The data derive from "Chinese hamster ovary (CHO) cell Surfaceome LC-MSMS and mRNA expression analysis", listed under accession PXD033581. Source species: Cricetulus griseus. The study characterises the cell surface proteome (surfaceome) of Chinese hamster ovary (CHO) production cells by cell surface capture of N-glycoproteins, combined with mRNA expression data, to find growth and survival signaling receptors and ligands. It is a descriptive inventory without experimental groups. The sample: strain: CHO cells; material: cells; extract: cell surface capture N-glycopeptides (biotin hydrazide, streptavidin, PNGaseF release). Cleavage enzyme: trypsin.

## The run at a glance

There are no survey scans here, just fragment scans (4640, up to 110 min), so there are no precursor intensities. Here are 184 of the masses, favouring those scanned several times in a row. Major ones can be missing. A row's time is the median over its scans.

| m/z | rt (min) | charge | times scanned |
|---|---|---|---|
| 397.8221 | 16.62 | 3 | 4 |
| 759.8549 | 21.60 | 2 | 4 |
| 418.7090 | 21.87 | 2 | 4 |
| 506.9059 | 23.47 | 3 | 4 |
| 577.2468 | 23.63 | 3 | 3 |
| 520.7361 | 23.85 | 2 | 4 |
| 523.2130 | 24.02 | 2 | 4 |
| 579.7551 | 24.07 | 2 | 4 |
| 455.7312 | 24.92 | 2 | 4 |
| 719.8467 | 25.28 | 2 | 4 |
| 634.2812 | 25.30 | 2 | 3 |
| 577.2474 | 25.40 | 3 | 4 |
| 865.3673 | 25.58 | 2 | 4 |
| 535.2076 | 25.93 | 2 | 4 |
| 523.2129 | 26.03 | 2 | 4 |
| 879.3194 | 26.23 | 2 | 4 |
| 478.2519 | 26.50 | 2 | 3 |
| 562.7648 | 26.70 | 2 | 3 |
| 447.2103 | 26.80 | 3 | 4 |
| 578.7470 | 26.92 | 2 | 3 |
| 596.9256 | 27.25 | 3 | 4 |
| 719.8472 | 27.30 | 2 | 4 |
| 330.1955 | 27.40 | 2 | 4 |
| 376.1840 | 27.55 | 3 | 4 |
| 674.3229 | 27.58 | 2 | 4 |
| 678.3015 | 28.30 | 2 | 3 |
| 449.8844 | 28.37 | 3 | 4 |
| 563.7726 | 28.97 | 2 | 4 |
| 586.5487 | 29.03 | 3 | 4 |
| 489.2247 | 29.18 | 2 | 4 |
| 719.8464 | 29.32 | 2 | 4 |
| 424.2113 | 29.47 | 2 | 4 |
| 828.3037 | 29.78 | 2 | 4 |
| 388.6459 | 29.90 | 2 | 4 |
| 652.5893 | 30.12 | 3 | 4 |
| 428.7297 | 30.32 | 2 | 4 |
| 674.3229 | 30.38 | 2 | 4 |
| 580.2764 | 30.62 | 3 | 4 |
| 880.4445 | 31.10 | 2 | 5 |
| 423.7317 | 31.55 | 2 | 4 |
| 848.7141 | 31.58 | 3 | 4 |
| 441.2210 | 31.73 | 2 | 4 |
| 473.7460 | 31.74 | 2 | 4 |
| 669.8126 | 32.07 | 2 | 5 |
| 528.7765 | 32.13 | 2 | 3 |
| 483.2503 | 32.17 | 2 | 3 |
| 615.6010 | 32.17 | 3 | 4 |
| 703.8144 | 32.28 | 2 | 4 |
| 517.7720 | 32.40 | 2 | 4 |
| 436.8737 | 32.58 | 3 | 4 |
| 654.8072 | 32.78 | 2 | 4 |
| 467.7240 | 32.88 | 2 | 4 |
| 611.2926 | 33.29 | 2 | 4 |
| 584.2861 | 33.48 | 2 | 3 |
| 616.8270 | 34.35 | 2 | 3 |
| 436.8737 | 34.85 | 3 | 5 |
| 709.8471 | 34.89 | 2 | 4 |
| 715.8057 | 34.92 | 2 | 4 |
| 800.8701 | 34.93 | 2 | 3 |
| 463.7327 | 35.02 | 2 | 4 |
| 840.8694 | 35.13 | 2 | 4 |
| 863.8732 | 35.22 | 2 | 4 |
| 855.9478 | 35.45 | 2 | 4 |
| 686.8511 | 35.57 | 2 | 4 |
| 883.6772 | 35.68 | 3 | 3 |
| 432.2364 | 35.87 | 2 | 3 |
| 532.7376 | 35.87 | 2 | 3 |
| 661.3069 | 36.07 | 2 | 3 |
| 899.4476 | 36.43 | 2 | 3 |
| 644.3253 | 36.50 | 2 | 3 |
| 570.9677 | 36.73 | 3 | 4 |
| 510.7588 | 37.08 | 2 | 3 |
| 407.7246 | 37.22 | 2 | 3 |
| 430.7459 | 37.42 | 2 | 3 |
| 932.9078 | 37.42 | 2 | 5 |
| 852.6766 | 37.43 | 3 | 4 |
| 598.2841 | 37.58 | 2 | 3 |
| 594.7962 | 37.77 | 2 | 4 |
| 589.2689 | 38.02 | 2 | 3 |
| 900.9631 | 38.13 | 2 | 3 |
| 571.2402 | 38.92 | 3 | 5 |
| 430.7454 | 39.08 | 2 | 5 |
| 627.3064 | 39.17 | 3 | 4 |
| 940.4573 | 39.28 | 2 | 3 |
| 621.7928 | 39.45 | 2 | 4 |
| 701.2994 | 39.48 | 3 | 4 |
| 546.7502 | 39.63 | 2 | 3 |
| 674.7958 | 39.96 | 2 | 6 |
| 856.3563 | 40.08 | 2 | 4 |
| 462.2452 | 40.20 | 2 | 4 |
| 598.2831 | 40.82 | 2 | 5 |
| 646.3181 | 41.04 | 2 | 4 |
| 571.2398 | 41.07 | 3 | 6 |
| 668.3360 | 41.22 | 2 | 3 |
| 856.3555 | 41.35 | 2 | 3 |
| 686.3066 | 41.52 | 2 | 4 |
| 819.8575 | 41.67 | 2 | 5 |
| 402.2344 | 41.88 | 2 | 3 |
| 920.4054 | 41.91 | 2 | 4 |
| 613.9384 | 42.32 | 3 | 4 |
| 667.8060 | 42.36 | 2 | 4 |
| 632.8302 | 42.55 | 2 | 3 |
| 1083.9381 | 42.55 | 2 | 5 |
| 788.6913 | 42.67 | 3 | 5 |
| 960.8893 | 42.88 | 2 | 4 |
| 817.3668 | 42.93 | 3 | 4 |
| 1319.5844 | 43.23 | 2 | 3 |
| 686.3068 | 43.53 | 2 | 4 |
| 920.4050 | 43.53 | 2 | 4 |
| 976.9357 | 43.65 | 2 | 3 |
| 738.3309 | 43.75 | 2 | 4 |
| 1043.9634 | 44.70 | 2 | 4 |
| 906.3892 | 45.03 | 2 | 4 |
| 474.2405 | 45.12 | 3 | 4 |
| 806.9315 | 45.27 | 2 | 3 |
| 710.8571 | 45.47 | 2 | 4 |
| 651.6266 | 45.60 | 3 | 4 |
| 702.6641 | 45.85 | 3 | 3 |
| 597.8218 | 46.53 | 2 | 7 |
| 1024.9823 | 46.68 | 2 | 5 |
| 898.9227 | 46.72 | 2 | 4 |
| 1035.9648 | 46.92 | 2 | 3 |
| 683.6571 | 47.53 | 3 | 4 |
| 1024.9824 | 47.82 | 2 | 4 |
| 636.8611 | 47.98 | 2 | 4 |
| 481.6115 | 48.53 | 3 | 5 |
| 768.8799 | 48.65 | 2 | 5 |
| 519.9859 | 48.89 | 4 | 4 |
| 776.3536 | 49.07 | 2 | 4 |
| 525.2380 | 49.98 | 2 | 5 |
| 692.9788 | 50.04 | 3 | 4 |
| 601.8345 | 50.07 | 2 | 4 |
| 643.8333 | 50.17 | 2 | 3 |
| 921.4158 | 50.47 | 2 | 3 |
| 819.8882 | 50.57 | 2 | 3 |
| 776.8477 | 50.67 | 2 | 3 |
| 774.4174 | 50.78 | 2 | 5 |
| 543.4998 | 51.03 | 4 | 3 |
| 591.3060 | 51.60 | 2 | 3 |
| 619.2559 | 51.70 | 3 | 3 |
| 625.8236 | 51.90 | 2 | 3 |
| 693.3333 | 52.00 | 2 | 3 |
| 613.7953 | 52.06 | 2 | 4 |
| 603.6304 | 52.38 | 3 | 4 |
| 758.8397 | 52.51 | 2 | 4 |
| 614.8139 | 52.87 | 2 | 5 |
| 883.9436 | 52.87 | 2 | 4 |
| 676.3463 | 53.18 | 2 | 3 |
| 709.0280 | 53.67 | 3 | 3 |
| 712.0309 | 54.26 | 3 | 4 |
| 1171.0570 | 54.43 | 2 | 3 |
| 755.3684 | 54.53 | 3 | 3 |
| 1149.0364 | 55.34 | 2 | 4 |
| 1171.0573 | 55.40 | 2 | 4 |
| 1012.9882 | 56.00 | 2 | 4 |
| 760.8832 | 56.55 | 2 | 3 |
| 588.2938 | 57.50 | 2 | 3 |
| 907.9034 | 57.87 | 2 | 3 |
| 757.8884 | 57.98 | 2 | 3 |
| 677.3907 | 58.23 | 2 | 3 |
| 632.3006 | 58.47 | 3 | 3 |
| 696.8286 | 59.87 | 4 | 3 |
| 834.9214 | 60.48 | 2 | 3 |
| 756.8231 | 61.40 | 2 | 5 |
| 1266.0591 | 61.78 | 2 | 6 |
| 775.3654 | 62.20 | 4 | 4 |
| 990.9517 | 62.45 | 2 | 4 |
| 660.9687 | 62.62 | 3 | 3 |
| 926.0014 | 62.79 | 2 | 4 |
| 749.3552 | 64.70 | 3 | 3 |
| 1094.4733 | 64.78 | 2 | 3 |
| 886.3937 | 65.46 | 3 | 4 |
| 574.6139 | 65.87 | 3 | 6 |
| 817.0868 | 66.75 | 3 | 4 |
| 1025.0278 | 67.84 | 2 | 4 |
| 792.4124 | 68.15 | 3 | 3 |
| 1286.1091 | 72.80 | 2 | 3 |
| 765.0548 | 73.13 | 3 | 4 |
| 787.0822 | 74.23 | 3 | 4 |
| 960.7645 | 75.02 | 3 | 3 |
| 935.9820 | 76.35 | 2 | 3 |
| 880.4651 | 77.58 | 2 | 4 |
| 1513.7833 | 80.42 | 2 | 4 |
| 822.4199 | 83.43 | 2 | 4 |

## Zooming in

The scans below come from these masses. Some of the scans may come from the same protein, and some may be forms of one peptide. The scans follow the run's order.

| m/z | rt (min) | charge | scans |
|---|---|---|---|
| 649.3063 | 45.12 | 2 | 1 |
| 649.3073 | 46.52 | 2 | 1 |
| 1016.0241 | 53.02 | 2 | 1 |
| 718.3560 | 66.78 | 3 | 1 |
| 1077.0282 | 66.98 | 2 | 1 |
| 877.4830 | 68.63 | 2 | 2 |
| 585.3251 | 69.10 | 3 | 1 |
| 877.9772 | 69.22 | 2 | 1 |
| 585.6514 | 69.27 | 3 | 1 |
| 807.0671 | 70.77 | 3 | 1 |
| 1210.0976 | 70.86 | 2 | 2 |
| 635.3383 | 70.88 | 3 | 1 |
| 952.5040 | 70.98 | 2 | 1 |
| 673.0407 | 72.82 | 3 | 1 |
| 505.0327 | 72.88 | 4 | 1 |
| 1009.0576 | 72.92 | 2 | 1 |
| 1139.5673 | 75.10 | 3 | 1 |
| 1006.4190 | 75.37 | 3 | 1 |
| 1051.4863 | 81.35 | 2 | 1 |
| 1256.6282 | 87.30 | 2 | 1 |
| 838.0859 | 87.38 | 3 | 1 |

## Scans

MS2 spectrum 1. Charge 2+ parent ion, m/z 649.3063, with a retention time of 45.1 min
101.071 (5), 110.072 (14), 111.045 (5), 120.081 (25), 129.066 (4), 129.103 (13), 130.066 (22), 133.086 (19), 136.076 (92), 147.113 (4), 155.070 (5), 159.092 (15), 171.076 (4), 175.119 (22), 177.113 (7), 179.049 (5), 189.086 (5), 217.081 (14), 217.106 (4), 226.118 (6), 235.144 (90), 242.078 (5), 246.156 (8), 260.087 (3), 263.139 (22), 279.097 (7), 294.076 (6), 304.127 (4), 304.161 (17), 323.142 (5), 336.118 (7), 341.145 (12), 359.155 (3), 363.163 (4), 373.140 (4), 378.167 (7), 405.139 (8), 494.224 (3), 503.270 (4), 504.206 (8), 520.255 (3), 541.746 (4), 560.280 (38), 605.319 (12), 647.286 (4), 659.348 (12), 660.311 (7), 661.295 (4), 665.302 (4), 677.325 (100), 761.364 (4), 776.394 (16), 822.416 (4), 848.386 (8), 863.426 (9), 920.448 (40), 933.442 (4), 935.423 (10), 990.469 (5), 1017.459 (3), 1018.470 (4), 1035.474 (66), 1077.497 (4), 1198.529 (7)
Proposed sequence: VYN[Deamidated]GSVPFEER
Reliability: 99%
Lower-ranked matches: nothing close
Fragment ions:
ion	m/z
imm. F	120.081
imm. Y	136.076
y1+	175.119
a2+	235.144
internal N[Deamidated]GS-H2O	242.078
internal N[Deamidated]GS	260.087
b2+	263.139
internal YN[Deamidated]	279.097
y2+	304.161
internal YN[Deamidated]G	336.118
internal N[Deamidated]GSV	359.155
b3+	378.167
b5-H2O+	504.206
y5+	677.325
y6+	776.394
b8-NH3+	848.386
y7+	863.426
y8+	920.448
y9-H2O+	1017.459
y9-H2O+ iso1	1018.470
y9+	1035.474
y10+	1198.529

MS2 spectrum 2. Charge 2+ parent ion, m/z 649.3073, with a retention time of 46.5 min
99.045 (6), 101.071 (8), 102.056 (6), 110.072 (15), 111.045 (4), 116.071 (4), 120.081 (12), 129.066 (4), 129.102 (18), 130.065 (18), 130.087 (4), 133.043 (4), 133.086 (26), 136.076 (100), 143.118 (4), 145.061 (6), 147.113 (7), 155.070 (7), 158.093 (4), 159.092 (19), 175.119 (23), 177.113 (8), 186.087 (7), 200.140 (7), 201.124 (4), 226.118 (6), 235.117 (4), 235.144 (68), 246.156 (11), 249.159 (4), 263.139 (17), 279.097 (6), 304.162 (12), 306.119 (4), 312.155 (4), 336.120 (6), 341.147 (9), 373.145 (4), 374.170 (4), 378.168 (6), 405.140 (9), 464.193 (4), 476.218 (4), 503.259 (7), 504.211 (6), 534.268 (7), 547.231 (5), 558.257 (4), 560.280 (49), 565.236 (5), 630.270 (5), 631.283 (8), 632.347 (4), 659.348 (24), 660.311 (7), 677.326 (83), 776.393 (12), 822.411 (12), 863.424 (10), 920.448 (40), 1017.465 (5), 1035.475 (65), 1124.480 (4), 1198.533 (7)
Same precursor as scan 1. The peaks in common include that scan's y1+, y2+, y5+, y6+, y7+, y8+, y9+ and y10+.
Proposed sequence: VYN[Deamidated]GSVPFEER
Reliability: 99%
Lower-ranked matches: nothing close
Fragment ions:
ion	m/z
imm. E	102.056
imm. F	120.081
imm. Y	136.076
internal GS	145.061
y1-NH3+	158.093
y1+	175.119
a2+	235.144
b2+	263.139
internal YN[Deamidated]	279.097
y2+	304.162
internal YN[Deamidated]G	336.120
internal PFE	374.170
b3+	378.168
b5-H2O+	504.211
y5+	677.326
y6+	776.393
y7+	863.424
y8+	920.448
y9-H2O+	1017.465
y9+	1035.475
y10+	1198.533

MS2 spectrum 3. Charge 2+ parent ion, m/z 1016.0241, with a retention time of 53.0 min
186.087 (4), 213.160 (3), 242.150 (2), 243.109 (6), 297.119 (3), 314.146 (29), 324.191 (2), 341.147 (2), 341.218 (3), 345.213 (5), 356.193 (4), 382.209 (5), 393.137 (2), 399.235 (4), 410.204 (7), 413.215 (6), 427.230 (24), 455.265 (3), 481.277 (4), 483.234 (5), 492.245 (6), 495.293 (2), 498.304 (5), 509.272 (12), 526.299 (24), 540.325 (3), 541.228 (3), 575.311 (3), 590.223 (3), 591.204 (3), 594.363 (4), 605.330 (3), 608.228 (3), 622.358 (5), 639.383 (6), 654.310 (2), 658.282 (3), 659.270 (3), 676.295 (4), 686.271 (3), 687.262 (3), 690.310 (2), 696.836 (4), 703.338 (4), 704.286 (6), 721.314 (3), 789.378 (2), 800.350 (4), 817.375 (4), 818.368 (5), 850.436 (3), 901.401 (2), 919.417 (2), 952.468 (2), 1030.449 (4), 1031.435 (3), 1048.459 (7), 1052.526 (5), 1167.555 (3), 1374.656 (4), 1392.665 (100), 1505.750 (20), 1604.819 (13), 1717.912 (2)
Proposed sequence: ANQIVIPQN[Deamidated]TTFQTEPTK
Reliability: 98%
Lower-ranked matches: nothing close
Fragment ions:
ion	m/z
b2+	186.087
internal IV	213.160
internal QI	242.150
internal NQ	243.109
b3-NH3+	297.119
b3+	314.146
internal PQN[Deamidated]	341.147
internal QIV	341.218
y3+	345.213
internal NQI	356.193
a4+	399.235
b4-NH3+	410.204
b4+	427.230
internal NQIV	455.265
a5+	498.304
b5-NH3+	509.272
b5+	526.299
b6-NH3+	622.358
b6+	639.383
internal PQN[Deamidated]TTF	690.310
y12++	696.836
y7+	850.436
y9+	1052.526
y10+	1167.555
y12-H2O+	1374.656
y12+	1392.665
y13+	1505.750
y14+	1604.819
y15+	1717.912

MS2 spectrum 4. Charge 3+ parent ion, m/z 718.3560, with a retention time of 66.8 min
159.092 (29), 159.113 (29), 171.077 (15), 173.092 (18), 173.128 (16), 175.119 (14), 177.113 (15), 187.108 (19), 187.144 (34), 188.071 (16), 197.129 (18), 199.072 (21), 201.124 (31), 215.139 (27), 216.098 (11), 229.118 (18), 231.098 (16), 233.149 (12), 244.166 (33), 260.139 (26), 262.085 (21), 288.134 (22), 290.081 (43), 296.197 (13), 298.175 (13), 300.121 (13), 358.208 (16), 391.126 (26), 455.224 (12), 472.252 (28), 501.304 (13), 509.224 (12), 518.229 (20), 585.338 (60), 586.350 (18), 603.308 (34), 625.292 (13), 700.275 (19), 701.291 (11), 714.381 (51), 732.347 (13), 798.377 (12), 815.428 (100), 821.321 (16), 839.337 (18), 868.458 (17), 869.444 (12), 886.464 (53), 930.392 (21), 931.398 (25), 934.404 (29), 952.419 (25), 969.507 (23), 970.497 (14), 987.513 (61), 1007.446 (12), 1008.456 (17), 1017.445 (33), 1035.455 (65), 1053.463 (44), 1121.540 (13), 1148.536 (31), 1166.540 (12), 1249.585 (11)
Proposed sequence: ESSPWHN[Deamidated]ITITATEINNPK
Reliability: 95%
Lower-ranked matches: nothing close
Fragment ions:
ion	m/z
imm. W	159.092
internal TA	173.092
internal IT-CO	187.144
internal IT-H2O	197.129
b2-H2O+	199.072
internal N[Deamidated]I-CO	201.124
internal IT	215.139
internal N[Deamidated]I	229.118
internal TE	231.098
y2+	244.166
y3+	358.208
y4-NH3+	455.224
y4+	472.252
b9-H2O++	518.229
y5+	585.338
b11-H2O++	625.292
y6+	714.381
y7+	815.428
b7-H2O+	821.321
b7+	839.337
y8-H2O+	868.458
y8-NH3+	869.444
y8+	886.464
b8-H2O+	934.404
b8+	952.419
y9-H2O+	969.507
y9-NH3+	970.497
y9+	987.513
b9-H2O+	1035.455
b9+	1053.463
b10-H2O+	1148.536
b10+	1166.540
b11-H2O+	1249.585

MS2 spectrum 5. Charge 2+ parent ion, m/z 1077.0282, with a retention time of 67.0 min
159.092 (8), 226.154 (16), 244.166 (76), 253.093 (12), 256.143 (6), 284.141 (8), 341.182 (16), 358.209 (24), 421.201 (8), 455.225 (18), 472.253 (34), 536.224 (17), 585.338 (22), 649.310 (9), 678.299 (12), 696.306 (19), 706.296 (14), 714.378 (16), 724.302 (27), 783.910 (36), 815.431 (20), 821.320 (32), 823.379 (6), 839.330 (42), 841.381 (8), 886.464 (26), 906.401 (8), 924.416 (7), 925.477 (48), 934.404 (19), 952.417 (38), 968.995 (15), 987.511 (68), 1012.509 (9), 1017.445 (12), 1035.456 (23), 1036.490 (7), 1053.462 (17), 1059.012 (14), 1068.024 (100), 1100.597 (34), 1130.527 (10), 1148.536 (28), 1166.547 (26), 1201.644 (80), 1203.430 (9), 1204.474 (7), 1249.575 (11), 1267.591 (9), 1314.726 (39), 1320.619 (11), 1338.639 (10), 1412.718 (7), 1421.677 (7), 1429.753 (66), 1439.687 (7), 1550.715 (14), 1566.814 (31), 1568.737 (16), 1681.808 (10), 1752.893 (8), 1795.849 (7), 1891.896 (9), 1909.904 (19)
Same neutral mass as scan 4, in a different charge state and at about the same time. Recurring here: scan 4's y2+, y3+, y4+, y5+, y6+, y7+, y8+ and y9+.
Proposed sequence: ESSPWHN[Deamidated]ITITATEINNPK
Reliability: 99%
Lower-ranked matches: nothing close
Fragment ions:
ion	m/z
imm. W	159.092
y2-H2O+	226.154
y2+	244.166
internal HN[Deamidated]	253.093
internal PW-CO	256.143
internal PW	284.141
y3-NH3+	341.182
y3+	358.209
internal PWH	421.201
y4-NH3+	455.225
y4+	472.253
internal PWHN[Deamidated]	536.224
y5+	585.338
internal PWHN[Deamidated]I	649.310
a6+	696.306
b6-H2O+	706.296
y6+	714.378
b6+	724.302
y14++	783.910
y7+	815.431
b7-H2O+	821.320
b7+	839.330
y8+	886.464
a8+	924.416
y16++	925.477
b8-H2O+	934.404
b8+	952.417
y17++	968.995
y9+	987.511
y18++	1012.509
b9-H2O+	1035.456
b9+	1053.462
precursor-H2O++	1068.024
y10+	1100.597
b10-H2O+	1148.536
b10+	1166.547
y11+	1201.644
b11-H2O+	1249.575
b11+	1267.591
y12+	1314.726
b12-H2O+	1320.619
b12+	1338.639
y13-NH3+	1412.718
b13-H2O+	1421.677
y13+	1429.753
b13+	1439.687
b14-H2O+	1550.715
y14+	1566.814
b14+	1568.737
b15+	1681.808
y15+	1752.893
b16+	1795.849
b17-H2O+	1891.896
b17+	1909.904

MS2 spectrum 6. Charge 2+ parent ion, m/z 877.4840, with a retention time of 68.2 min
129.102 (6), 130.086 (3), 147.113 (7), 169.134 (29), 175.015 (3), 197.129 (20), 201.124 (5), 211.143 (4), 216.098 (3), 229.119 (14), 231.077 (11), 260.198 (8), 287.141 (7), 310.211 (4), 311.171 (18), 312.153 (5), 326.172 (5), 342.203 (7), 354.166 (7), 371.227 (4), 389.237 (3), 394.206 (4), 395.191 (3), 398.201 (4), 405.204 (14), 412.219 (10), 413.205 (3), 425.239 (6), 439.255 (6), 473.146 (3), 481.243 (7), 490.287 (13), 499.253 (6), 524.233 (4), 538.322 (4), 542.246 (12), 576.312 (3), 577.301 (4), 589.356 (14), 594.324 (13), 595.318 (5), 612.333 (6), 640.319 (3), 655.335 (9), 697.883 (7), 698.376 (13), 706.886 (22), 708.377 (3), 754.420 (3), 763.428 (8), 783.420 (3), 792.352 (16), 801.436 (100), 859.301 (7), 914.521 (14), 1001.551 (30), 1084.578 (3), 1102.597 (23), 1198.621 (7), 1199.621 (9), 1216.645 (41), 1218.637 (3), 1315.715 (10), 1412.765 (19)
Proposed sequence: LDLPVNTSIPN[Deamidated]VTEIK
Reliability: 99%
Lower-ranked matches: nothing close
Fragment ions:
ion	m/z
y1-H2O+	129.102
y1-NH3+	130.086
y1+	147.113
internal PV-CO	169.134
internal PV	197.129
a2+	201.124
internal LP	211.143
internal NT	216.098
b2+	229.119
y2+	260.198
internal LPV	310.211
internal PVN	311.171
internal PN[Deamidated]V	312.153
internal DLP	326.172
b3+	342.203
y3-H2O+	371.227
y3+	389.237
internal PVNT	412.219
internal SIPN[Deamidated]	413.205
internal DLPV	425.239
b4+	439.255
y4+	490.287
internal PVNTS	499.253
b5+	538.322
internal PN[Deamidated]VTE	542.246
y5+	589.356
internal PVNTSI	612.333
internal PN[Deamidated]VTEI	655.335
y13-H2O++	697.883
y13-NH3++	698.376
y13++	706.886
y14-H2O++	754.420
y14++	763.428
y7-H2O+	783.420
y7+	801.436
y8+	914.521
y9+	1001.551
y10+	1102.597
y11-NH3+	1199.621
y11+	1216.645
y12+	1315.715
y13+	1412.765

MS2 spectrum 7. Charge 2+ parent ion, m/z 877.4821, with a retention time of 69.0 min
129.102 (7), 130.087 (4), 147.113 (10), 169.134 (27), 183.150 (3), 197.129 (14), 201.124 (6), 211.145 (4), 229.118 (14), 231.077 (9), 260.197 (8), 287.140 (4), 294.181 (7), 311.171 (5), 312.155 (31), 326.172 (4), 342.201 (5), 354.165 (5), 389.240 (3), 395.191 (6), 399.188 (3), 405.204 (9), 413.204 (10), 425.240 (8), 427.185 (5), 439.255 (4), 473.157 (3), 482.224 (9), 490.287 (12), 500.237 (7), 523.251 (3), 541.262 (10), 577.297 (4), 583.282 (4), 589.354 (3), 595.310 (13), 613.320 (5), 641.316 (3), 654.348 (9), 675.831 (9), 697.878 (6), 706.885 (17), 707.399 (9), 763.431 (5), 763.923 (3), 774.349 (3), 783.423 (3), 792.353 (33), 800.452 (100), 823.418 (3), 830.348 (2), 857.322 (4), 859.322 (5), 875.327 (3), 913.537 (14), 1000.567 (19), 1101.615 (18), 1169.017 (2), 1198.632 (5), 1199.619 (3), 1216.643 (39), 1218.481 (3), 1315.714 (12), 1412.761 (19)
The same precursor as scan 6. A modification may sit on another residue here, which would move the fragments between the two sites. Recurring here: that scan's y3+, y4+, y5+, y11+, y12+, y13+, y13++ and y14++.
Proposed sequence: LDLPVN[Deamidated]TSIPNVTEIK
Reliability: 99%
Lower-ranked matches: nothing close
Fragment ions:
ion	m/z
y1-H2O+	129.102
y1-NH3+	130.087
y1+	147.113
internal PV-CO	169.134
internal LP-CO	183.150
internal PV	197.129
a2+	201.124
internal LP	211.145
b2+	229.118
y2+	260.197
internal PNV	311.171
internal PVN[Deamidated]	312.155
internal DLP	326.172
b3+	342.201
y3+	389.240
internal PVN[Deamidated]T	413.204
internal DLPV	425.240
b4+	439.255
y4+	490.287
internal PVN[Deamidated]TS	500.237
internal PNVTE	541.262
y5+	589.354
internal PVN[Deamidated]TSI	613.320
internal PNVTEI	654.348
y13-H2O++	697.878
y13++	706.885
y14++	763.431
y7-NH3+	783.423
y7+	800.452
b8-H2O+	823.418
y8+	913.537
y9+	1000.567
y10+	1101.615
y11-H2O+	1198.632
y11-NH3+	1199.619
y11+	1216.643
y12+	1315.714
y13+	1412.761

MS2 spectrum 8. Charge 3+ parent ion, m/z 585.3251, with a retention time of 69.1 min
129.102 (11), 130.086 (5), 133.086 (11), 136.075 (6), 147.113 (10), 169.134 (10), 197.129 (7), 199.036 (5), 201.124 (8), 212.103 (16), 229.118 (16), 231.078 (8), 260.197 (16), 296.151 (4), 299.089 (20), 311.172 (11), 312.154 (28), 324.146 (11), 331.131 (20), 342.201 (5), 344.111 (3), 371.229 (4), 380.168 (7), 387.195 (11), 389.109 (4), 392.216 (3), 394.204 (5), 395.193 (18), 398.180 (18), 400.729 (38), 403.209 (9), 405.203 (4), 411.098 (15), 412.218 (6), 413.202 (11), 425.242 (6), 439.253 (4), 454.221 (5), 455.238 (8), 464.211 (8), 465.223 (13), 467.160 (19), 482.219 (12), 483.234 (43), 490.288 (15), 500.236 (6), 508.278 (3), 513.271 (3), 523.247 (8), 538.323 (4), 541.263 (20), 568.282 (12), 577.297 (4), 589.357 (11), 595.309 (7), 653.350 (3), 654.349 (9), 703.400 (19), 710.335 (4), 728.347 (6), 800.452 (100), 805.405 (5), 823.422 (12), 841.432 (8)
The same neutral mass as scan 6, in a different charge state. A modification may sit on another residue here, which would move the fragments between the two sites. Recurring here: scan 6's b2+, b3+, b4+, b5+, y1+, y2+, y4+ and y5+.
Proposed sequence: LDLPVN[Deamidated]TSIPNVTEIK
Reliability: 98%
Lower-ranked matches: nothing close
Fragment ions:
ion	m/z
y1-H2O+	129.102
y1-NH3+	130.086
y1+	147.113
a2+	201.124
b2+	229.118
y2+	260.197
internal PNV	311.172
internal PVN[Deamidated]	312.154
b3+	342.201
y3-H2O+	371.229
y7-NH3++	392.216
y7++	400.729
internal SIPN	412.218
internal PVN[Deamidated]T	413.202
internal DLPV	425.242
b4+	439.253
y4+	490.288
internal PVN[Deamidated]TS	500.236
b5+	538.323
internal PNVTE	541.263
y5+	589.357
b6+	653.350
internal PNVTEI	654.349
y6+	703.400
y7+	800.452
b8-H2O+	823.422
b8+	841.432

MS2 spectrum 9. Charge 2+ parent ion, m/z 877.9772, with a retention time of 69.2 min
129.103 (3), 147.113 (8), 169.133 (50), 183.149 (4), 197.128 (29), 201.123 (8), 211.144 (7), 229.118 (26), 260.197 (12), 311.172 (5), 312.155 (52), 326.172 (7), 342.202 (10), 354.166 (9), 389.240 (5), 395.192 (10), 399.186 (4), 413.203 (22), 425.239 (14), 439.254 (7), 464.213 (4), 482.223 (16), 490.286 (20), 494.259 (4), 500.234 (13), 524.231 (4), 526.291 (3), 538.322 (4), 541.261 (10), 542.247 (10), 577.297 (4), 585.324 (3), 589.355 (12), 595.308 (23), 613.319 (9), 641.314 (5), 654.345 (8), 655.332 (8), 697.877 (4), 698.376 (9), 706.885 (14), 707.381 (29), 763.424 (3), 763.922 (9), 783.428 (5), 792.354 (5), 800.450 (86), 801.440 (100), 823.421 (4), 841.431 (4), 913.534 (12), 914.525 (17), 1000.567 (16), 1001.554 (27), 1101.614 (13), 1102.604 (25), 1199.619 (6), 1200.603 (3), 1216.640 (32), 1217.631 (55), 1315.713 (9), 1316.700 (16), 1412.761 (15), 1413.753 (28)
Against scan 8, the neutral mass is about 0.99 Da heavier. Recurring here: scan 8's b3+, b4+, b5+, b8+, y1+, y2+, y4+ and y5+. Moved by the same mass: scan 8's y7+ to 801.440.
Proposed sequence: LDLPVN[Deamidated]TSIPN[Deamidated]VTEIK
Reliability: 99%
Lower-ranked matches: nothing close
Fragment ions:
ion	m/z
y1-H2O+	129.103
y1+	147.113
internal PV-CO	169.133
internal LP-CO	183.149
internal PV	197.128
a2+	201.123
internal LP	211.144
b2+	229.118
y2+	260.197
internal PVN[Deamidated]	312.155
internal DLP	326.172
b3+	342.202
y3+	389.240
internal PVN[Deamidated]T	413.203
internal DLPV	425.239
b4+	439.254
y4+	490.286
internal PVN[Deamidated]TS	500.234
b5+	538.322
internal PN[Deamidated]VTE	542.247
y5+	589.355
internal PVN[Deamidated]TSI	613.319
internal PN[Deamidated]VTEI	655.332
y13-H2O++	698.376
y13++	707.381
y14++	763.922
y7-H2O+	783.428
y7+	801.440
b8-H2O+	823.421
b8+	841.431
y8+	914.525
y9+	1001.554
y10+	1102.604
y11-H2O+	1199.619
y11-NH3+	1200.603
y11+	1217.631
y12+	1316.700
y13+	1413.753

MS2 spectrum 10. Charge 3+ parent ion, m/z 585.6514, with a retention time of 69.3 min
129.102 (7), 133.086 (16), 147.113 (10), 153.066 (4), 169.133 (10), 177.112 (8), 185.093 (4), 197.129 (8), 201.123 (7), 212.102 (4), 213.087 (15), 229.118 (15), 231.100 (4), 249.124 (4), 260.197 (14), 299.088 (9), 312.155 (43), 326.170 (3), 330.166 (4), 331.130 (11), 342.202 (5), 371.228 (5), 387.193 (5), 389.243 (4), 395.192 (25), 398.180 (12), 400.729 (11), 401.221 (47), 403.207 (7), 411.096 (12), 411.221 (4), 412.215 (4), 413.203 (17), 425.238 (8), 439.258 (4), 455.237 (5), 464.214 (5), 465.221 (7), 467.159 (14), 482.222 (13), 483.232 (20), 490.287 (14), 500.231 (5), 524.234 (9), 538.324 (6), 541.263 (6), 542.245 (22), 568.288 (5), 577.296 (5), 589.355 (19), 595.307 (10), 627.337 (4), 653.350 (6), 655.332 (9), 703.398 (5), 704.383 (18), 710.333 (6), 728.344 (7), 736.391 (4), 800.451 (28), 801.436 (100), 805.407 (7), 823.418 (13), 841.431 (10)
The same neutral mass as scan 9, at another charge and at about the same time. Recurring here: scan 9's b5+, b8+, y1+, y2+, y3+, y4+, y5+ and y7+.
Proposed sequence: LDLPVN[Deamidated]TSIPN[Deamidated]VTEIK
Reliability: 98%
Lower-ranked matches: nothing close
Fragment ions:
ion	m/z
y1-H2O+	129.102
y1+	147.113
a2+	201.123
b2+	229.118
y2+	260.197
internal PVN[Deamidated]	312.155
internal DLP	326.170
internal VTE	330.166
b3+	342.202
y3-H2O+	371.228
y3+	389.243
y7++	401.221
internal PVN[Deamidated]T	413.203
internal DLPV	425.238
b4+	439.258
y4+	490.287
b5+	538.324
internal PN[Deamidated]VTE	542.245
y5+	589.355
b6+	653.350
internal PN[Deamidated]VTEI	655.332
y6+	704.383
b7-H2O+	736.391
y7+	801.436
b8-H2O+	823.418
b8+	841.431

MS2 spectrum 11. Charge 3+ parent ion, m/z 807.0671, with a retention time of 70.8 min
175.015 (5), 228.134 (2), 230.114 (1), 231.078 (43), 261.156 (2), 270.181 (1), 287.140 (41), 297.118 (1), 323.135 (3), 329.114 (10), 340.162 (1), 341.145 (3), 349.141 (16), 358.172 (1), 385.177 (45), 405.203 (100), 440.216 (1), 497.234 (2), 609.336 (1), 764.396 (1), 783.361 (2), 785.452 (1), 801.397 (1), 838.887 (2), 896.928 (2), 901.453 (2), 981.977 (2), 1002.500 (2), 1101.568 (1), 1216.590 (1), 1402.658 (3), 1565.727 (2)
Proposed sequence: QTQVGIVQYGEN[Deamidated]VTHEFNLNK
Reliability: 90%
Lower-ranked matches: nothing close
Fragment ions:
ion	m/z
b2+	230.114
y2+	261.156
b3-H2O+	340.162
b3-NH3+	341.145
b3+	358.172
b4-NH3+	440.216
b5-NH3+	497.234
b6-H2O+	609.336
y6+	764.396
y13++	783.361
precursor-NH3+++	801.397
y14-NH3++	838.887
y15++	896.928
y7+	901.453
y17++	981.977
y8+	1002.500
y9+	1101.568
y10+	1216.590
y12+	1402.658
y13+	1565.727

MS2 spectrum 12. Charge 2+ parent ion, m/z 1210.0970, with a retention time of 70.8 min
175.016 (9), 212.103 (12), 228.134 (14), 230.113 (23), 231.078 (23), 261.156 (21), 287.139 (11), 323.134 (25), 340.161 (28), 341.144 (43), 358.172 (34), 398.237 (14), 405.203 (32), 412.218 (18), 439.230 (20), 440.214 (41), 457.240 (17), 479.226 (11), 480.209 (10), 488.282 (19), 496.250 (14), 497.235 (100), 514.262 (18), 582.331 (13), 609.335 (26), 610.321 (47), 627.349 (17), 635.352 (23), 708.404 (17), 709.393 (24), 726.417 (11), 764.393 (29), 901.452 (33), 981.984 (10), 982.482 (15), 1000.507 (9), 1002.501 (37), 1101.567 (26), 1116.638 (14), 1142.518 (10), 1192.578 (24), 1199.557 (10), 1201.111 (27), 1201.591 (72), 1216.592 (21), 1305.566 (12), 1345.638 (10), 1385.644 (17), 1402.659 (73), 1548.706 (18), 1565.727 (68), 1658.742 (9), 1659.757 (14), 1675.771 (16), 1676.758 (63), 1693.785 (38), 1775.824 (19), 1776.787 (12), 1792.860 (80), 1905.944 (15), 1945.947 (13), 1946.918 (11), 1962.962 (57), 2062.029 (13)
The same neutral mass as scan 11, at another charge and at about the same time. The peaks in common include scan 11's y6+, y7+, y8+, y9+, y10+, y12+, y13+ and y17++.
Proposed sequence: QTQVGIVQYGEN[Deamidated]VTHEFNLNK
Reliability: 99%
Lower-ranked matches: nothing close
Fragment ions:
ion	m/z
b2-H2O+	212.103
internal QV	228.134
b2+	230.113
y2+	261.156
b3-H2O+	340.161
b3-NH3+	341.144
b3+	358.172
internal QVGI	398.237
b4-H2O+	439.230
b4-NH3+	440.214
b4+	457.240
y4+	488.282
b5-H2O+	496.250
b5-NH3+	497.235
b5+	514.262
b6-H2O+	609.335
b6-NH3+	610.321
b6+	627.349
y5+	635.352
b7-H2O+	708.404
b7-NH3+	709.393
b7+	726.417
y6+	764.393
y7+	901.452
y17++	981.984
y17++ iso1	982.482
b9-NH3+	1000.507
y8+	1002.501
y9+	1101.567
y10-NH3+	1199.557
precursor-NH3++	1201.591
y10+	1216.592
y11+	1345.638
y12-NH3+	1385.644
y12+	1402.659
y13-NH3+	1548.706
y13+	1565.727
y14-H2O+	1675.771
y14-NH3+	1676.758
y14+	1693.785
y15-NH3+	1775.824
y15+	1792.860
y16+	1905.944
y17-NH3+	1945.947
y17+	1962.962
y18+	2062.029

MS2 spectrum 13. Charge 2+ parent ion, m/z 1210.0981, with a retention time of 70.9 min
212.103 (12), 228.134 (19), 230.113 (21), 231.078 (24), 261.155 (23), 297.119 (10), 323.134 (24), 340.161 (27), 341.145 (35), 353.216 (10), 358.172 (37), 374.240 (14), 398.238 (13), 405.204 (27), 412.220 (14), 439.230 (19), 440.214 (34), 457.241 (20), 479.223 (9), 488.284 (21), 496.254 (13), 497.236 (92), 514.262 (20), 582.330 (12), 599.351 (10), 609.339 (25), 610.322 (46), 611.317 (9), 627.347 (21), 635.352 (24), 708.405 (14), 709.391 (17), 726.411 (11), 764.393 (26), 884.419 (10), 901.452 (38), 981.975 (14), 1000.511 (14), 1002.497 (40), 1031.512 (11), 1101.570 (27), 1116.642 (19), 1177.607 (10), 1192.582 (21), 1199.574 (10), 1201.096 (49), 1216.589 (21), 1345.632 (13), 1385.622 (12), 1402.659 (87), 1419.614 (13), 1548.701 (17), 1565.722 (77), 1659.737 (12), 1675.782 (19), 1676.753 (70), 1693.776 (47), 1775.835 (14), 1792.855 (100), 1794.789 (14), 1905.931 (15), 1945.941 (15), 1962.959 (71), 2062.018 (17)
The same neutral mass as scan 11, at another charge and at about the same time. Shared peaks include that scan's y6+, y7+, y8+, y9+, y10+, y12+, y13+ and y17++.
Proposed sequence: QTQVGIVQYGEN[Deamidated]VTHEFNLNK
Reliability: 99%
Lower-ranked matches: nothing close
Fragment ions:
ion	m/z
b2-H2O+	212.103
internal QV	228.134
b2+	230.113
y2+	261.155
b3-H2O+	340.161
b3-NH3+	341.145
b3+	358.172
y3+	374.240
internal QVGI	398.238
b4-H2O+	439.230
b4-NH3+	440.214
b4+	457.241
y4+	488.284
b5-H2O+	496.254
b5-NH3+	497.236
b5+	514.262
a6+	599.351
b6-H2O+	609.339
b6-NH3+	610.322
b6+	627.347
y5+	635.352
b7-H2O+	708.405
b7-NH3+	709.391
b7+	726.411
y6+	764.393
y7-NH3+	884.419
y7+	901.452
y17++	981.975
b9-NH3+	1000.511
y8+	1002.497
y18++	1031.512
y9+	1101.570
y10-NH3+	1199.574
precursor-H2O++	1201.096
y10+	1216.589
y11+	1345.632
y12-NH3+	1385.622
y12+	1402.659
y13-NH3+	1548.701
y13+	1565.722
y14-H2O+	1675.782
y14-NH3+	1676.753
y14+	1693.776
y15-NH3+	1775.835
y15+	1792.855
y16+	1905.931
y17-NH3+	1945.941
y17+	1962.959
y18+	2062.018

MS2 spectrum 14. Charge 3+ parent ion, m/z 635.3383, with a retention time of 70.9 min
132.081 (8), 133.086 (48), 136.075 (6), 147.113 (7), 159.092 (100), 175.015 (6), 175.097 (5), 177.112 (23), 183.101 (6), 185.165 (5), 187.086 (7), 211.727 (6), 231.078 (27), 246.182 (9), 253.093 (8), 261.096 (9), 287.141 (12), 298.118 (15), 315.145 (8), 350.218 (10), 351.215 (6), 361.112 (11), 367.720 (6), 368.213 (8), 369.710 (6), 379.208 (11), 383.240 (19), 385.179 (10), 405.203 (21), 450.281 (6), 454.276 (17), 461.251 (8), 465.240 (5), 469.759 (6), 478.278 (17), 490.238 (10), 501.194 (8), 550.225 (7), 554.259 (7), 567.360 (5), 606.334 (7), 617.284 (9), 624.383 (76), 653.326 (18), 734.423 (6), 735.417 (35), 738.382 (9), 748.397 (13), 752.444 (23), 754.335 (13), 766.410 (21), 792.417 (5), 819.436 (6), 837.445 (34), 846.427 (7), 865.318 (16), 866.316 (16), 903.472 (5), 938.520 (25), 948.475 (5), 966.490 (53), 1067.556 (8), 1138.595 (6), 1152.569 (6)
Proposed sequence: VLHN[Deamidated]STLAEWQGLAHVK
Reliability: 98%
Lower-ranked matches: nothing close
Fragment ions:
ion	m/z
y1+	147.113
imm. W	159.092
a2+	185.165
y2+	246.182
internal HN[Deamidated]	253.093
internal WQ	315.145
b3+	350.218
y7-NH3++	368.213
internal GLAH	379.208
y3+	383.240
y4+	454.276
y8-NH3++	461.251
b4+	465.240
y8++	469.759
y5+	567.360
y6+	624.383
b6+	653.326
y7-NH3+	735.417
b7-H2O+	748.397
y7+	752.444
b7+	766.410
b8-H2O+	819.436
b8+	837.445
y15++	846.427
y8+	938.520
b9-H2O+	948.475
b9+	966.490
y9+	1067.556
y10+	1138.595
b10+	1152.569

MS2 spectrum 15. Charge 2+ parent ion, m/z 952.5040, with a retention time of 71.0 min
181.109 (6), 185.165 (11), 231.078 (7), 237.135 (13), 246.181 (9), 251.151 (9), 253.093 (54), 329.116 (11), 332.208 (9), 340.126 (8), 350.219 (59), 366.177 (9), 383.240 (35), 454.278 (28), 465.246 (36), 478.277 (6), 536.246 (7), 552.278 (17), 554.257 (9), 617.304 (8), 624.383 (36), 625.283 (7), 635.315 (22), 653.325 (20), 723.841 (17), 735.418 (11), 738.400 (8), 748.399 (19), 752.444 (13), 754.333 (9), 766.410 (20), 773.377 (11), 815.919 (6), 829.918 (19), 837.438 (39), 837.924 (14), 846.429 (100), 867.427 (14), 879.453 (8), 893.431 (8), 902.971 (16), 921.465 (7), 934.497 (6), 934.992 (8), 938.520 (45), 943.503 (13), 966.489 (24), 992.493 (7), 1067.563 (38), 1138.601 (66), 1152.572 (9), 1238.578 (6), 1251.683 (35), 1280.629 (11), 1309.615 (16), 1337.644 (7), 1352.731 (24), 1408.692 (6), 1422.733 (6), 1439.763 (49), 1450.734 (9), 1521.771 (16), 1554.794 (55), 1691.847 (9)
Same neutral mass as scan 14, in a different charge state and at about the same time. Recurring here: scan 14's y3+, y4+, y6+, y7+, y8+, y9+, y10+ and y15++.
Proposed sequence: VLHN[Deamidated]STLAEWQGLAHVK
Reliability: 99%
Lower-ranked matches: nothing close
Fragment ions:
ion	m/z
a2+	185.165
internal HV	237.135
y2+	246.181
internal LH	251.151
internal HN[Deamidated]	253.093
b3-H2O+	332.208
internal HN[Deamidated]S	340.126
b3+	350.219
internal LHN[Deamidated]	366.177
y3+	383.240
y4+	454.278
b4+	465.246
b5+	552.278
y6+	624.383
b6-H2O+	635.315
b6+	653.325
y7-NH3+	735.418
b7-H2O+	748.399
y7+	752.444
b7+	766.410
b15++	829.918
y15++	846.429
b16++	879.453
y16++	902.971
y8+	938.520
precursor-H2O++	943.503
b9+	966.489
y9+	1067.563
y10+	1138.601
b10+	1152.572
y11+	1251.683
b11+	1280.629
b12+	1337.644
y12+	1352.731
y13-NH3+	1422.733
y13+	1439.763
b13+	1450.734
b14+	1521.771
y14+	1554.794
y15+	1691.847

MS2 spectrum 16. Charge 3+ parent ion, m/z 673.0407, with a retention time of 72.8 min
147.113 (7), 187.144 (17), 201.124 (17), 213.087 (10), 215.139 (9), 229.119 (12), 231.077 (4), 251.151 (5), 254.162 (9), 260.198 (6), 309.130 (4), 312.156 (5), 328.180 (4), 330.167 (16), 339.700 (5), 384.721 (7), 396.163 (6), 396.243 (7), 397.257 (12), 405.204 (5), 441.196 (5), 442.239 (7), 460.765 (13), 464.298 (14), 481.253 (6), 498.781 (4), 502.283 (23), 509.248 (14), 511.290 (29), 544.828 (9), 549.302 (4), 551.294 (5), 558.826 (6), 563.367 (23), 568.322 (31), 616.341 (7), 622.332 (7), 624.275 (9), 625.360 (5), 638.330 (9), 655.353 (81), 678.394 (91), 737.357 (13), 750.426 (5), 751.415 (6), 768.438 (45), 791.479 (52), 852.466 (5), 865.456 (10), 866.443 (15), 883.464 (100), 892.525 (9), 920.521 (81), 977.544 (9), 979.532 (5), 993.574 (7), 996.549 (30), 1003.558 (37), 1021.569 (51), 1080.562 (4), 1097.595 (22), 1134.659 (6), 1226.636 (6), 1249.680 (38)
Proposed sequence: RPPLVDLETLN[Deamidated]LSGNHLK
Reliability: 99%
Lower-ranked matches: nothing close
Fragment ions:
ion	m/z
y1+	147.113
internal TL-CO	187.144
internal LS	201.124
internal TL	215.139
internal DL	229.119
internal HL	251.151
b2+	254.162
y2+	260.198
internal GNH	309.130
internal TLN[Deamidated]-H2O	312.156
y6++	328.180
internal TLN[Deamidated]	330.167
b6++	339.700
y7++	384.721
internal SGNH	396.163
b7++	396.243
y3+	397.257
y8++	442.239
b8++	460.765
b4+	464.298
y9++	498.781
b9-H2O++	502.283
y10++	549.302
y5-NH3+	551.294
b10-H2O++	558.826
b5+	563.367
y5+	568.322
b11-H2O++	616.341
y6-NH3+	638.330
y6+	655.353
b6+	678.394
y7-H2O+	750.426
y7-NH3+	751.415
y7+	768.438
b7+	791.479
y8-H2O+	865.456
y8-NH3+	866.443
y8+	883.464
a8+	892.525
b8+	920.521
a9+	993.574
y9+	996.549
b9-H2O+	1003.558
b9+	1021.569
y10-NH3+	1080.562
y10+	1097.595
b10+	1134.659
y11+	1226.636
b11+	1249.680

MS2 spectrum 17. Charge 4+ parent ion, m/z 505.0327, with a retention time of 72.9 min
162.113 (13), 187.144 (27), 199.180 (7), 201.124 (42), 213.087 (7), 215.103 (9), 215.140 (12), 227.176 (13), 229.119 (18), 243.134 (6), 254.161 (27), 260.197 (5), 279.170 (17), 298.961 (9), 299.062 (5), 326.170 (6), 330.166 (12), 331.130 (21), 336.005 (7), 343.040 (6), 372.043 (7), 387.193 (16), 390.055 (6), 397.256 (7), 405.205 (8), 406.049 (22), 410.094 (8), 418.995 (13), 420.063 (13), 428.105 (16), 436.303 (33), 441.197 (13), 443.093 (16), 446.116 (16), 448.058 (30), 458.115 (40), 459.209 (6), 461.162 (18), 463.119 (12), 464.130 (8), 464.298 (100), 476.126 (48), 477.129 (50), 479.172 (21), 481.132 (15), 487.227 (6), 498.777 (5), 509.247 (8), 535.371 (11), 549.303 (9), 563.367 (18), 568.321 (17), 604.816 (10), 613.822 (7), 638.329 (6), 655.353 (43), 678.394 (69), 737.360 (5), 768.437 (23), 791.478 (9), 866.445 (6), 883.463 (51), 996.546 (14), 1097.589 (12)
Same neutral mass as scan 16, at another charge and at about the same time. The peaks in common include scan 16's y5+, y6+, y7+, y8+, y9+, y9++, y10+ and y10++.
Proposed sequence: RPPLVDLETLN[Deamidated]LSGNHLK
Reliability: 99%
Lower-ranked matches: nothing close
Fragment ions:
ion	m/z
b2+	254.161
y2+	260.197
internal TLN[Deamidated]	330.166
y3+	397.256
a4+	436.303
internal DLET	459.209
b4+	464.298
y9++	498.777
a5+	535.371
y10++	549.303
b5+	563.367
y5+	568.321
y11-H2O++	604.816
y11++	613.822
y6-NH3+	638.329
y6+	655.353
b6+	678.394
y7+	768.437
b7+	791.478
y8-NH3+	866.445
y8+	883.463
y9+	996.546
y10+	1097.589

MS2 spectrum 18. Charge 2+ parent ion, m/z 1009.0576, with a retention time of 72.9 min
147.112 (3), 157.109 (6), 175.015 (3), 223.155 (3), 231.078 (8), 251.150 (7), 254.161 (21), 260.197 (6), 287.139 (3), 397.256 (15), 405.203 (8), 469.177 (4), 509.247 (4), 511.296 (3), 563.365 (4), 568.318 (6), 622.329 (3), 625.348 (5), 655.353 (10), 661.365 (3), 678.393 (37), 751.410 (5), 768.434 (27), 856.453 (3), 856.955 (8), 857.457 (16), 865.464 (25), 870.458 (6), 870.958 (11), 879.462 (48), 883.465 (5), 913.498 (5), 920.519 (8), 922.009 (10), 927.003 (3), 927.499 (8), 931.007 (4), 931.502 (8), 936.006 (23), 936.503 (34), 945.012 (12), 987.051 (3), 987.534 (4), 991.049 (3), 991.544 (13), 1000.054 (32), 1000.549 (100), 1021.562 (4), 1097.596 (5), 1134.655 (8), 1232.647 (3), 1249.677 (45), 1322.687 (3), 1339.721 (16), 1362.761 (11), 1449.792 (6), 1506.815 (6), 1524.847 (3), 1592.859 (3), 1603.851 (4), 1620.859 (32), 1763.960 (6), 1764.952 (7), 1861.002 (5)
Same neutral mass as scan 16, in a different charge state and at about the same time. Recurring here: that scan's y1+, y2+, y3+, y5+, y6+, y7+, y8+ and y10+.
Proposed sequence: RPPLVDLETLN[Deamidated]LSGNHLK
Reliability: 99%
Lower-ranked matches: nothing close
Fragment ions:
ion	m/z
y1+	147.112
internal HL-CO	223.155
internal HL	251.150
b2+	254.161
y2+	260.197
y3+	397.256
y4+	511.296
b5+	563.365
y5+	568.318
b11++	625.348
y6+	655.353
b6-NH3+	661.365
b6+	678.393
y7-NH3+	751.410
y7+	768.434
b16-H2O++	870.458
b16-H2O++ iso1	870.958
b16++	879.462
y8+	883.465
b8+	920.519
y17-H2O++	922.009
b17-H2O++	927.003
b17-NH3++	927.499
y17++	931.007
y17++ iso1	931.502
b17++	936.006
b17++ iso1	936.503
precursor-H2O++	1000.054
precursor-NH3++	1000.549
b9+	1021.562
y10+	1097.596
b10+	1134.655
b11-NH3+	1232.647
b11+	1249.677
y12-NH3+	1322.687
y12+	1339.721
b12+	1362.761
b13+	1449.792
b14+	1506.815
a15+	1592.859
b15+	1620.859
y16+	1763.960
y16+ iso1	1764.952
y17+	1861.002

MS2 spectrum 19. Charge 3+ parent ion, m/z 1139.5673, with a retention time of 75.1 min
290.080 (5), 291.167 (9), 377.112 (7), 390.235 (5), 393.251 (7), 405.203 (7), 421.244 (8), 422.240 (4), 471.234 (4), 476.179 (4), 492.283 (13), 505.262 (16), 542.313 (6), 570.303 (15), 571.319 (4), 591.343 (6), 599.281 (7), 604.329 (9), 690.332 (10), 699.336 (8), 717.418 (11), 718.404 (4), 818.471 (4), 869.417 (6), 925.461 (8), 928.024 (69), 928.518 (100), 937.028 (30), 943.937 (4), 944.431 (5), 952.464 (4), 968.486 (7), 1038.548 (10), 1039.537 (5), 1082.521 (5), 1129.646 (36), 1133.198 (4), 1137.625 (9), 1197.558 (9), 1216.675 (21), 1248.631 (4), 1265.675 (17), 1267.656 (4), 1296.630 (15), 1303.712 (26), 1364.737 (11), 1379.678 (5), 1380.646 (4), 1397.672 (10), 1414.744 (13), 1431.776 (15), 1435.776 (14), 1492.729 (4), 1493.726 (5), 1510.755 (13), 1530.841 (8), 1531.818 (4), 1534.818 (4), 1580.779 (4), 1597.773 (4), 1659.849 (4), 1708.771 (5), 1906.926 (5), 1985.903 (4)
Proposed sequence: YGIHVPSDVNNVTLSC[+58.0055]EVQSSPTTLLVN[+0.9840]VSGK
Reliability: 90%
Lower-ranked matches: nothing close
Fragment ions:
ion	m/z
y3+	291.167
y4+	390.235
b4+	471.234
y5+	505.262
a5+	542.313
b5+	570.303
y6+	604.329
b13-NH3++	690.332
y7+	717.418
b8+	869.417
b17++	943.937
b17++ iso1	944.431
b9+	968.486
b10+	1082.521
y11+	1129.646
y12+	1216.675
y13+	1303.712
y14-NH3+	1414.744
y14+	1431.776
b14-NH3+	1492.729
b14-NH3+ iso1	1493.726
y15+	1530.841
b18+	1985.903

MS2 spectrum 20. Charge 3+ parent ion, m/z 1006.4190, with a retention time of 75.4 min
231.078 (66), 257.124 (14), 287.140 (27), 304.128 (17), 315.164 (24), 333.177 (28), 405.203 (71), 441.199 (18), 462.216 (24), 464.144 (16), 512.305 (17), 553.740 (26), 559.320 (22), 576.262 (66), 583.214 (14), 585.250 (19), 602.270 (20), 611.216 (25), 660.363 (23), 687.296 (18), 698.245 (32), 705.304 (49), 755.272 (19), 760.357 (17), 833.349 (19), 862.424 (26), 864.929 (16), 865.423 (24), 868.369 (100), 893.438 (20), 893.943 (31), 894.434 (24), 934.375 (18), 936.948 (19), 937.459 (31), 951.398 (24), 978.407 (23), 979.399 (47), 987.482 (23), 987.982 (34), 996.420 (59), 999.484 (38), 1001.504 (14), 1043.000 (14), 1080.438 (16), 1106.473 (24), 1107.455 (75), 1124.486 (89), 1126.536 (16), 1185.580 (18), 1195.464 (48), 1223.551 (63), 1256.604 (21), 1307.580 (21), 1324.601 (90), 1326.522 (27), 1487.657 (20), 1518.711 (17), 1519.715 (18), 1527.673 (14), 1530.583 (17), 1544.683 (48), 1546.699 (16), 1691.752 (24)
Proposed sequence: N[Deamidated]SM[Oxidation]NFSGPVEDMFGYTVQQYENEEGK
Reliability: 50%
Lower-ranked matches: NSM[Oxidation]N[Deamidated]FSGPVEDMFGYTVQQYENEEGK, probability 45%
Fragment ions for the first candidate:
ion	m/z
internal QQ	257.124
y3-H2O+	315.164
y3+	333.177
internal PVED	441.199
y4+	462.216
b4+	464.144
y9-H2O++	553.740
y5+	576.262
b5+	611.216
y6-H2O+	687.296
b6+	698.245
y6+	705.304
b7+	755.272
y7+	868.369
b9-NH3+	934.375
b9+	951.398
y8-H2O+	978.407
y8-NH3+	979.399
y8+	996.420
b10+	1080.438
y9-H2O+	1106.473
y9-NH3+	1107.455
y9+	1124.486
b11+	1195.464
y10+	1223.551
y11-NH3+	1307.580
y11+	1324.601
y12+	1487.657
y13-NH3+	1527.673
b14+	1530.583
y13+	1544.683
y14+	1691.752

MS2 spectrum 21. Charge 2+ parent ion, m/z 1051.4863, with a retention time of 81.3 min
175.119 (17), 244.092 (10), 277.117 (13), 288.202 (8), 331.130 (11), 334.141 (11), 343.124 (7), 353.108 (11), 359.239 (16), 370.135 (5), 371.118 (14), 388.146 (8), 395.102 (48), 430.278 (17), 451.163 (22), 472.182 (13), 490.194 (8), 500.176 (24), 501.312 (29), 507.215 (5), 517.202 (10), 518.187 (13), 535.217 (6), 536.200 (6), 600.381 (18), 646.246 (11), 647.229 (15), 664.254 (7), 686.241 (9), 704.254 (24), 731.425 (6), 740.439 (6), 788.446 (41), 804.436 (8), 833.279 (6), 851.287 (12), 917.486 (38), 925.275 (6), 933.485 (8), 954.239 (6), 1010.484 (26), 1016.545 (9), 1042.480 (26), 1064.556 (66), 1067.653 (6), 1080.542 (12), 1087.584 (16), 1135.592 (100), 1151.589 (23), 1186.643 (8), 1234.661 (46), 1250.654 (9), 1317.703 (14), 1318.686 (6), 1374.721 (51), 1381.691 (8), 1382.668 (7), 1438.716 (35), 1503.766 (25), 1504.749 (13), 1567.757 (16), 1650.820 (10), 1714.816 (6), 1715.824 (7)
Proposed sequence: QN[Deamidated]GSFEGM[Oxidation]VAFEGMVAAALR
Reliability: 99%
Lower-ranked matches: nothing close
Fragment ions:
ion	m/z
y1+	175.119
b2+	244.092
internal FE	277.117
y2+	288.202
internal FEG	334.141
y3+	359.239
b4-H2O+	370.135
b4-NH3+	371.118
b4+	388.146
y4+	430.278
y5+	501.312
a5+	507.215
b5-H2O+	517.202
b5-NH3+	518.187
b5+	535.217
y6+	600.381
b6-H2O+	646.246
b6-NH3+	647.229
b6+	664.254
b7-NH3+	704.254
y7+	731.425
y8+	788.446
b8-NH3+	851.287
y9+	917.486
precursor-H2O++	1042.480
y10+	1064.556
y11+	1135.592
y12+	1234.661
y13-CH4SO+	1317.703
y14-CH4SO+	1374.721
y13+	1381.691
y14+	1438.716
y15-CH4SO+	1503.766
y15+	1567.757
y16-CH4SO+	1650.820
y16+	1714.816
y16+ iso1	1715.824

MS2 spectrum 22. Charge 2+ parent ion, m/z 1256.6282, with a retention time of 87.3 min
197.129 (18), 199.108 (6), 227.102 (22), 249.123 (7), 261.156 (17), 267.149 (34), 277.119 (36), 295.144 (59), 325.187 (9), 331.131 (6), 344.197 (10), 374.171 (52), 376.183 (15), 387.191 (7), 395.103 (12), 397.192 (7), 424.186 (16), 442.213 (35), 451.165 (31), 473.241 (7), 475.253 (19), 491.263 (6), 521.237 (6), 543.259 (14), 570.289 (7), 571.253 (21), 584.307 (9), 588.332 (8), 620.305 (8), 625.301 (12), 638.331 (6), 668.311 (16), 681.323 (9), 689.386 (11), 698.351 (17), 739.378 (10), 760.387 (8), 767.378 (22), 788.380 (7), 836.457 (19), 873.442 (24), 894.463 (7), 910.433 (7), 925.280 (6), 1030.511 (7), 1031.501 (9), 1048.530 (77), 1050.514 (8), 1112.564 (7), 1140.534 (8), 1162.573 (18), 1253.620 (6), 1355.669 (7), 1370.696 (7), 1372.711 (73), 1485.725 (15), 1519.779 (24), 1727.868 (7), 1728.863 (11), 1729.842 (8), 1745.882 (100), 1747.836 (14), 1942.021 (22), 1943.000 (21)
Proposed sequence: FFFEPVPEFPLNPN[Deamidated]FTIVDNK
Reliability: 95%
Lower-ranked matches: nothing close
Fragment ions:
ion	m/z
internal PV	197.129
internal EP-CO	199.108
internal EP	227.102
internal FT	249.123
y2+	261.156
a2+	267.149
internal FE	277.119
b2+	295.144
internal PLN	325.187
internal FEP	374.171
y3+	376.183
internal FFE	424.186
b3+	442.213
internal FEPV	473.241
y4+	475.253
internal FFEP	521.237
a4+	543.259
internal PVPEF	570.289
b4+	571.253
internal PEFPL	584.307
y5+	588.332
y11++	638.331
b5+	668.311
y6+	689.386
internal PEFPLN	698.351
a6+	739.378
y13++	760.387
b6+	767.378
y7+	836.457
y15++	873.442
y9-H2O+	1030.511
y9-NH3+	1031.501
y9+	1048.530
b9+	1140.534
y10+	1162.573
y12-NH3+	1355.669
y12+	1372.711
y13+	1519.779
y15-H2O+	1727.868
y15-NH3+	1728.863
y15+	1745.882
y17+	1942.021

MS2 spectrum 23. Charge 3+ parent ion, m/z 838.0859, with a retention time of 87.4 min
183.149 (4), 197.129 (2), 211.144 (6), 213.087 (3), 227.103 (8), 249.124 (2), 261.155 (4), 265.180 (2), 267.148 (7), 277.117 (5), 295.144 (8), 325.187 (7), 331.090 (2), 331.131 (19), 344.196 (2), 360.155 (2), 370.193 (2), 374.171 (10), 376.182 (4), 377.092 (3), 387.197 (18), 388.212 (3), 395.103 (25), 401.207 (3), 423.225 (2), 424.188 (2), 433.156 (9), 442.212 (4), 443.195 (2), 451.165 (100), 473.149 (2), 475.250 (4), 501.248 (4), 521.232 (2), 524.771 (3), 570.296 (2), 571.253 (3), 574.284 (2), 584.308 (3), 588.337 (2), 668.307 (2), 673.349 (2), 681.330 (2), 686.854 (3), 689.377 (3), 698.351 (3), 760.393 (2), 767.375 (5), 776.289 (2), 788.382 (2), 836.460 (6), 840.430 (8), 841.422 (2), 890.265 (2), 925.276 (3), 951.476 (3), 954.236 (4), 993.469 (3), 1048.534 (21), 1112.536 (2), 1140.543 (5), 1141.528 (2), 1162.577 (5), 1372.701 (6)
Same neutral mass as scan 22, in a different charge state and at about the same time. The peaks in common include that scan's y4+, y5+, y6+, y7+, y9+, y10+, y12+ and y13++.
Proposed sequence: FFFEPVPEFPLNPN[Deamidated]FTIVDNK
Reliability: 99%
Lower-ranked matches: nothing close
Fragment ions:
ion	m/z
y2+	261.155
a2+	267.148
b2+	295.144
internal PLN	325.187
internal PN[Deamidated]F	360.155
internal FEP	374.171
y3+	376.182
internal EPVP	423.225
internal FFE	424.188
b3+	442.212
y4+	475.250
y9++	524.771
internal PVPEF	570.296
b4+	571.253
internal PN[Deamidated]FTI	574.284
internal PEFPL	584.308
y5+	588.337
b5+	668.307
y12++	686.854
y6+	689.377
internal PEFPLN	698.351
y13++	760.393
b6+	767.375
y7+	836.460
y8+	951.476
b8+	993.469
y9+	1048.534
a9+	1112.536
b9+	1140.543
y10+	1162.577
y12+	1372.701

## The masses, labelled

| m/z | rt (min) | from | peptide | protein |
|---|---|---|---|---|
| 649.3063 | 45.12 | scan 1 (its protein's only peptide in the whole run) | VYN[Deamidated]GSVPFEER | Alkaline phosphodiesterase I (A0A061IFP6) (rests on one peptide) |
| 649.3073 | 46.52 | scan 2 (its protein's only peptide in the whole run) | VYN[Deamidated]GSVPFEER | Alkaline phosphodiesterase I (A0A061IFP6) (rests on one peptide) |
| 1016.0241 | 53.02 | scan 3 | ANQIVIPQN[Deamidated]TTFQTEPTK | Integrin alpha-1 (G3HDZ7) |
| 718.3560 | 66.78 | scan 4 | ESSPWHN[Deamidated]ITITATEINNPK | Cadherin-9 (A0A061IEQ7) |
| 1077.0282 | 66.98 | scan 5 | ESSPWHN[Deamidated]ITITATEINNPK | Cadherin-9 (A0A061IEQ7) |
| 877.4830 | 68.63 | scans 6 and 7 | LDLPVN[Deamidated]TSIPNVTEIK | Integrin alpha-1 (G3HDZ7) |
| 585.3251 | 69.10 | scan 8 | LDLPVN[Deamidated]TSIPNVTEIK | Integrin alpha-1 (G3HDZ7) |
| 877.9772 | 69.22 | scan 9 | LDLPVN[Deamidated]TSIPN[Deamidated]VTEIK | Integrin alpha-1 (G3HDZ7) |
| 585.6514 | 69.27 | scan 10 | LDLPVN[Deamidated]TSIPN[Deamidated]VTEIK | Integrin alpha-1 (G3HDZ7) |
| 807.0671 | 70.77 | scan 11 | QTQVGIVQYGEN[Deamidated]VTHEFNLNK | Integrin alpha-1 (G3HDZ7) |
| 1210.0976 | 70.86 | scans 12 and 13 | QTQVGIVQYGEN[Deamidated]VTHEFNLNK | Integrin alpha-1 (G3HDZ7) |
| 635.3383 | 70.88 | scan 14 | VLHN[Deamidated]STLAEWQGLAHVK | Tpbg |
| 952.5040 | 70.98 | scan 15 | VLHN[Deamidated]STLAEWQGLAHVK | Tpbg |
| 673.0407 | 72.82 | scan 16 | RPPLVDLETLN[Deamidated]LSGNHLK | Tpbg |
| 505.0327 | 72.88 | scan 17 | RPPLVDLETLN[Deamidated]LSGNHLK | Tpbg |
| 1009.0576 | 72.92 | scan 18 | RPPLVDLETLN[Deamidated]LSGNHLK | Tpbg |
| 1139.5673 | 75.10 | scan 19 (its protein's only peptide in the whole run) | YGIHVPSDVNNVTLSC[+58.0055]EVQSSPTTLLVN[+0.9840]VSGK | Slc9a6 (rests on one peptide) |
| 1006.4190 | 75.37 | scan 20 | N[Deamidated]SM[Oxidation]NFSGPVEDMFGYTVQQYENEEGK (site uncertain) | Integrin alpha-1 (G3HDZ7) |
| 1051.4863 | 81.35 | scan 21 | QN[Deamidated]GSFEGM[Oxidation]VAFEGMVAAALR | Tpbg |
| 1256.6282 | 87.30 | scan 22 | FFFEPVPEFPLNPN[Deamidated]FTIVDNK | Cadherin-9 (A0A061IEQ7) |
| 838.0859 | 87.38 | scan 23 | FFFEPVPEFPLNPN[Deamidated]FTIVDNK | Cadherin-9 (A0A061IEQ7) |

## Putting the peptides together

- Scans 3, 6, 7, 8, 9, 10, 11, 12, 13 and 20: 4 peptides of Integrin alpha-1 (I79_008766, G3HDZ7). These scans cover residues 17-42, 77-92, 188-208 and 392-409 of its 1854 residues.
- Scans 4, 5, 22 and 23: 2 peptides of Cadherin-9 (H671_2g5850, A0A061IEQ7). These scans cover residues 109-127 and 183-203 of its 449 residues.
- Scans 14, 15, 16, 17, 18 and 21: 3 peptides of Trophoblast glycoprotein (Tpbg, A0A8C2LGN8). These scans cover residues 114-131, 191-210 and 278-294 of its 426 residues.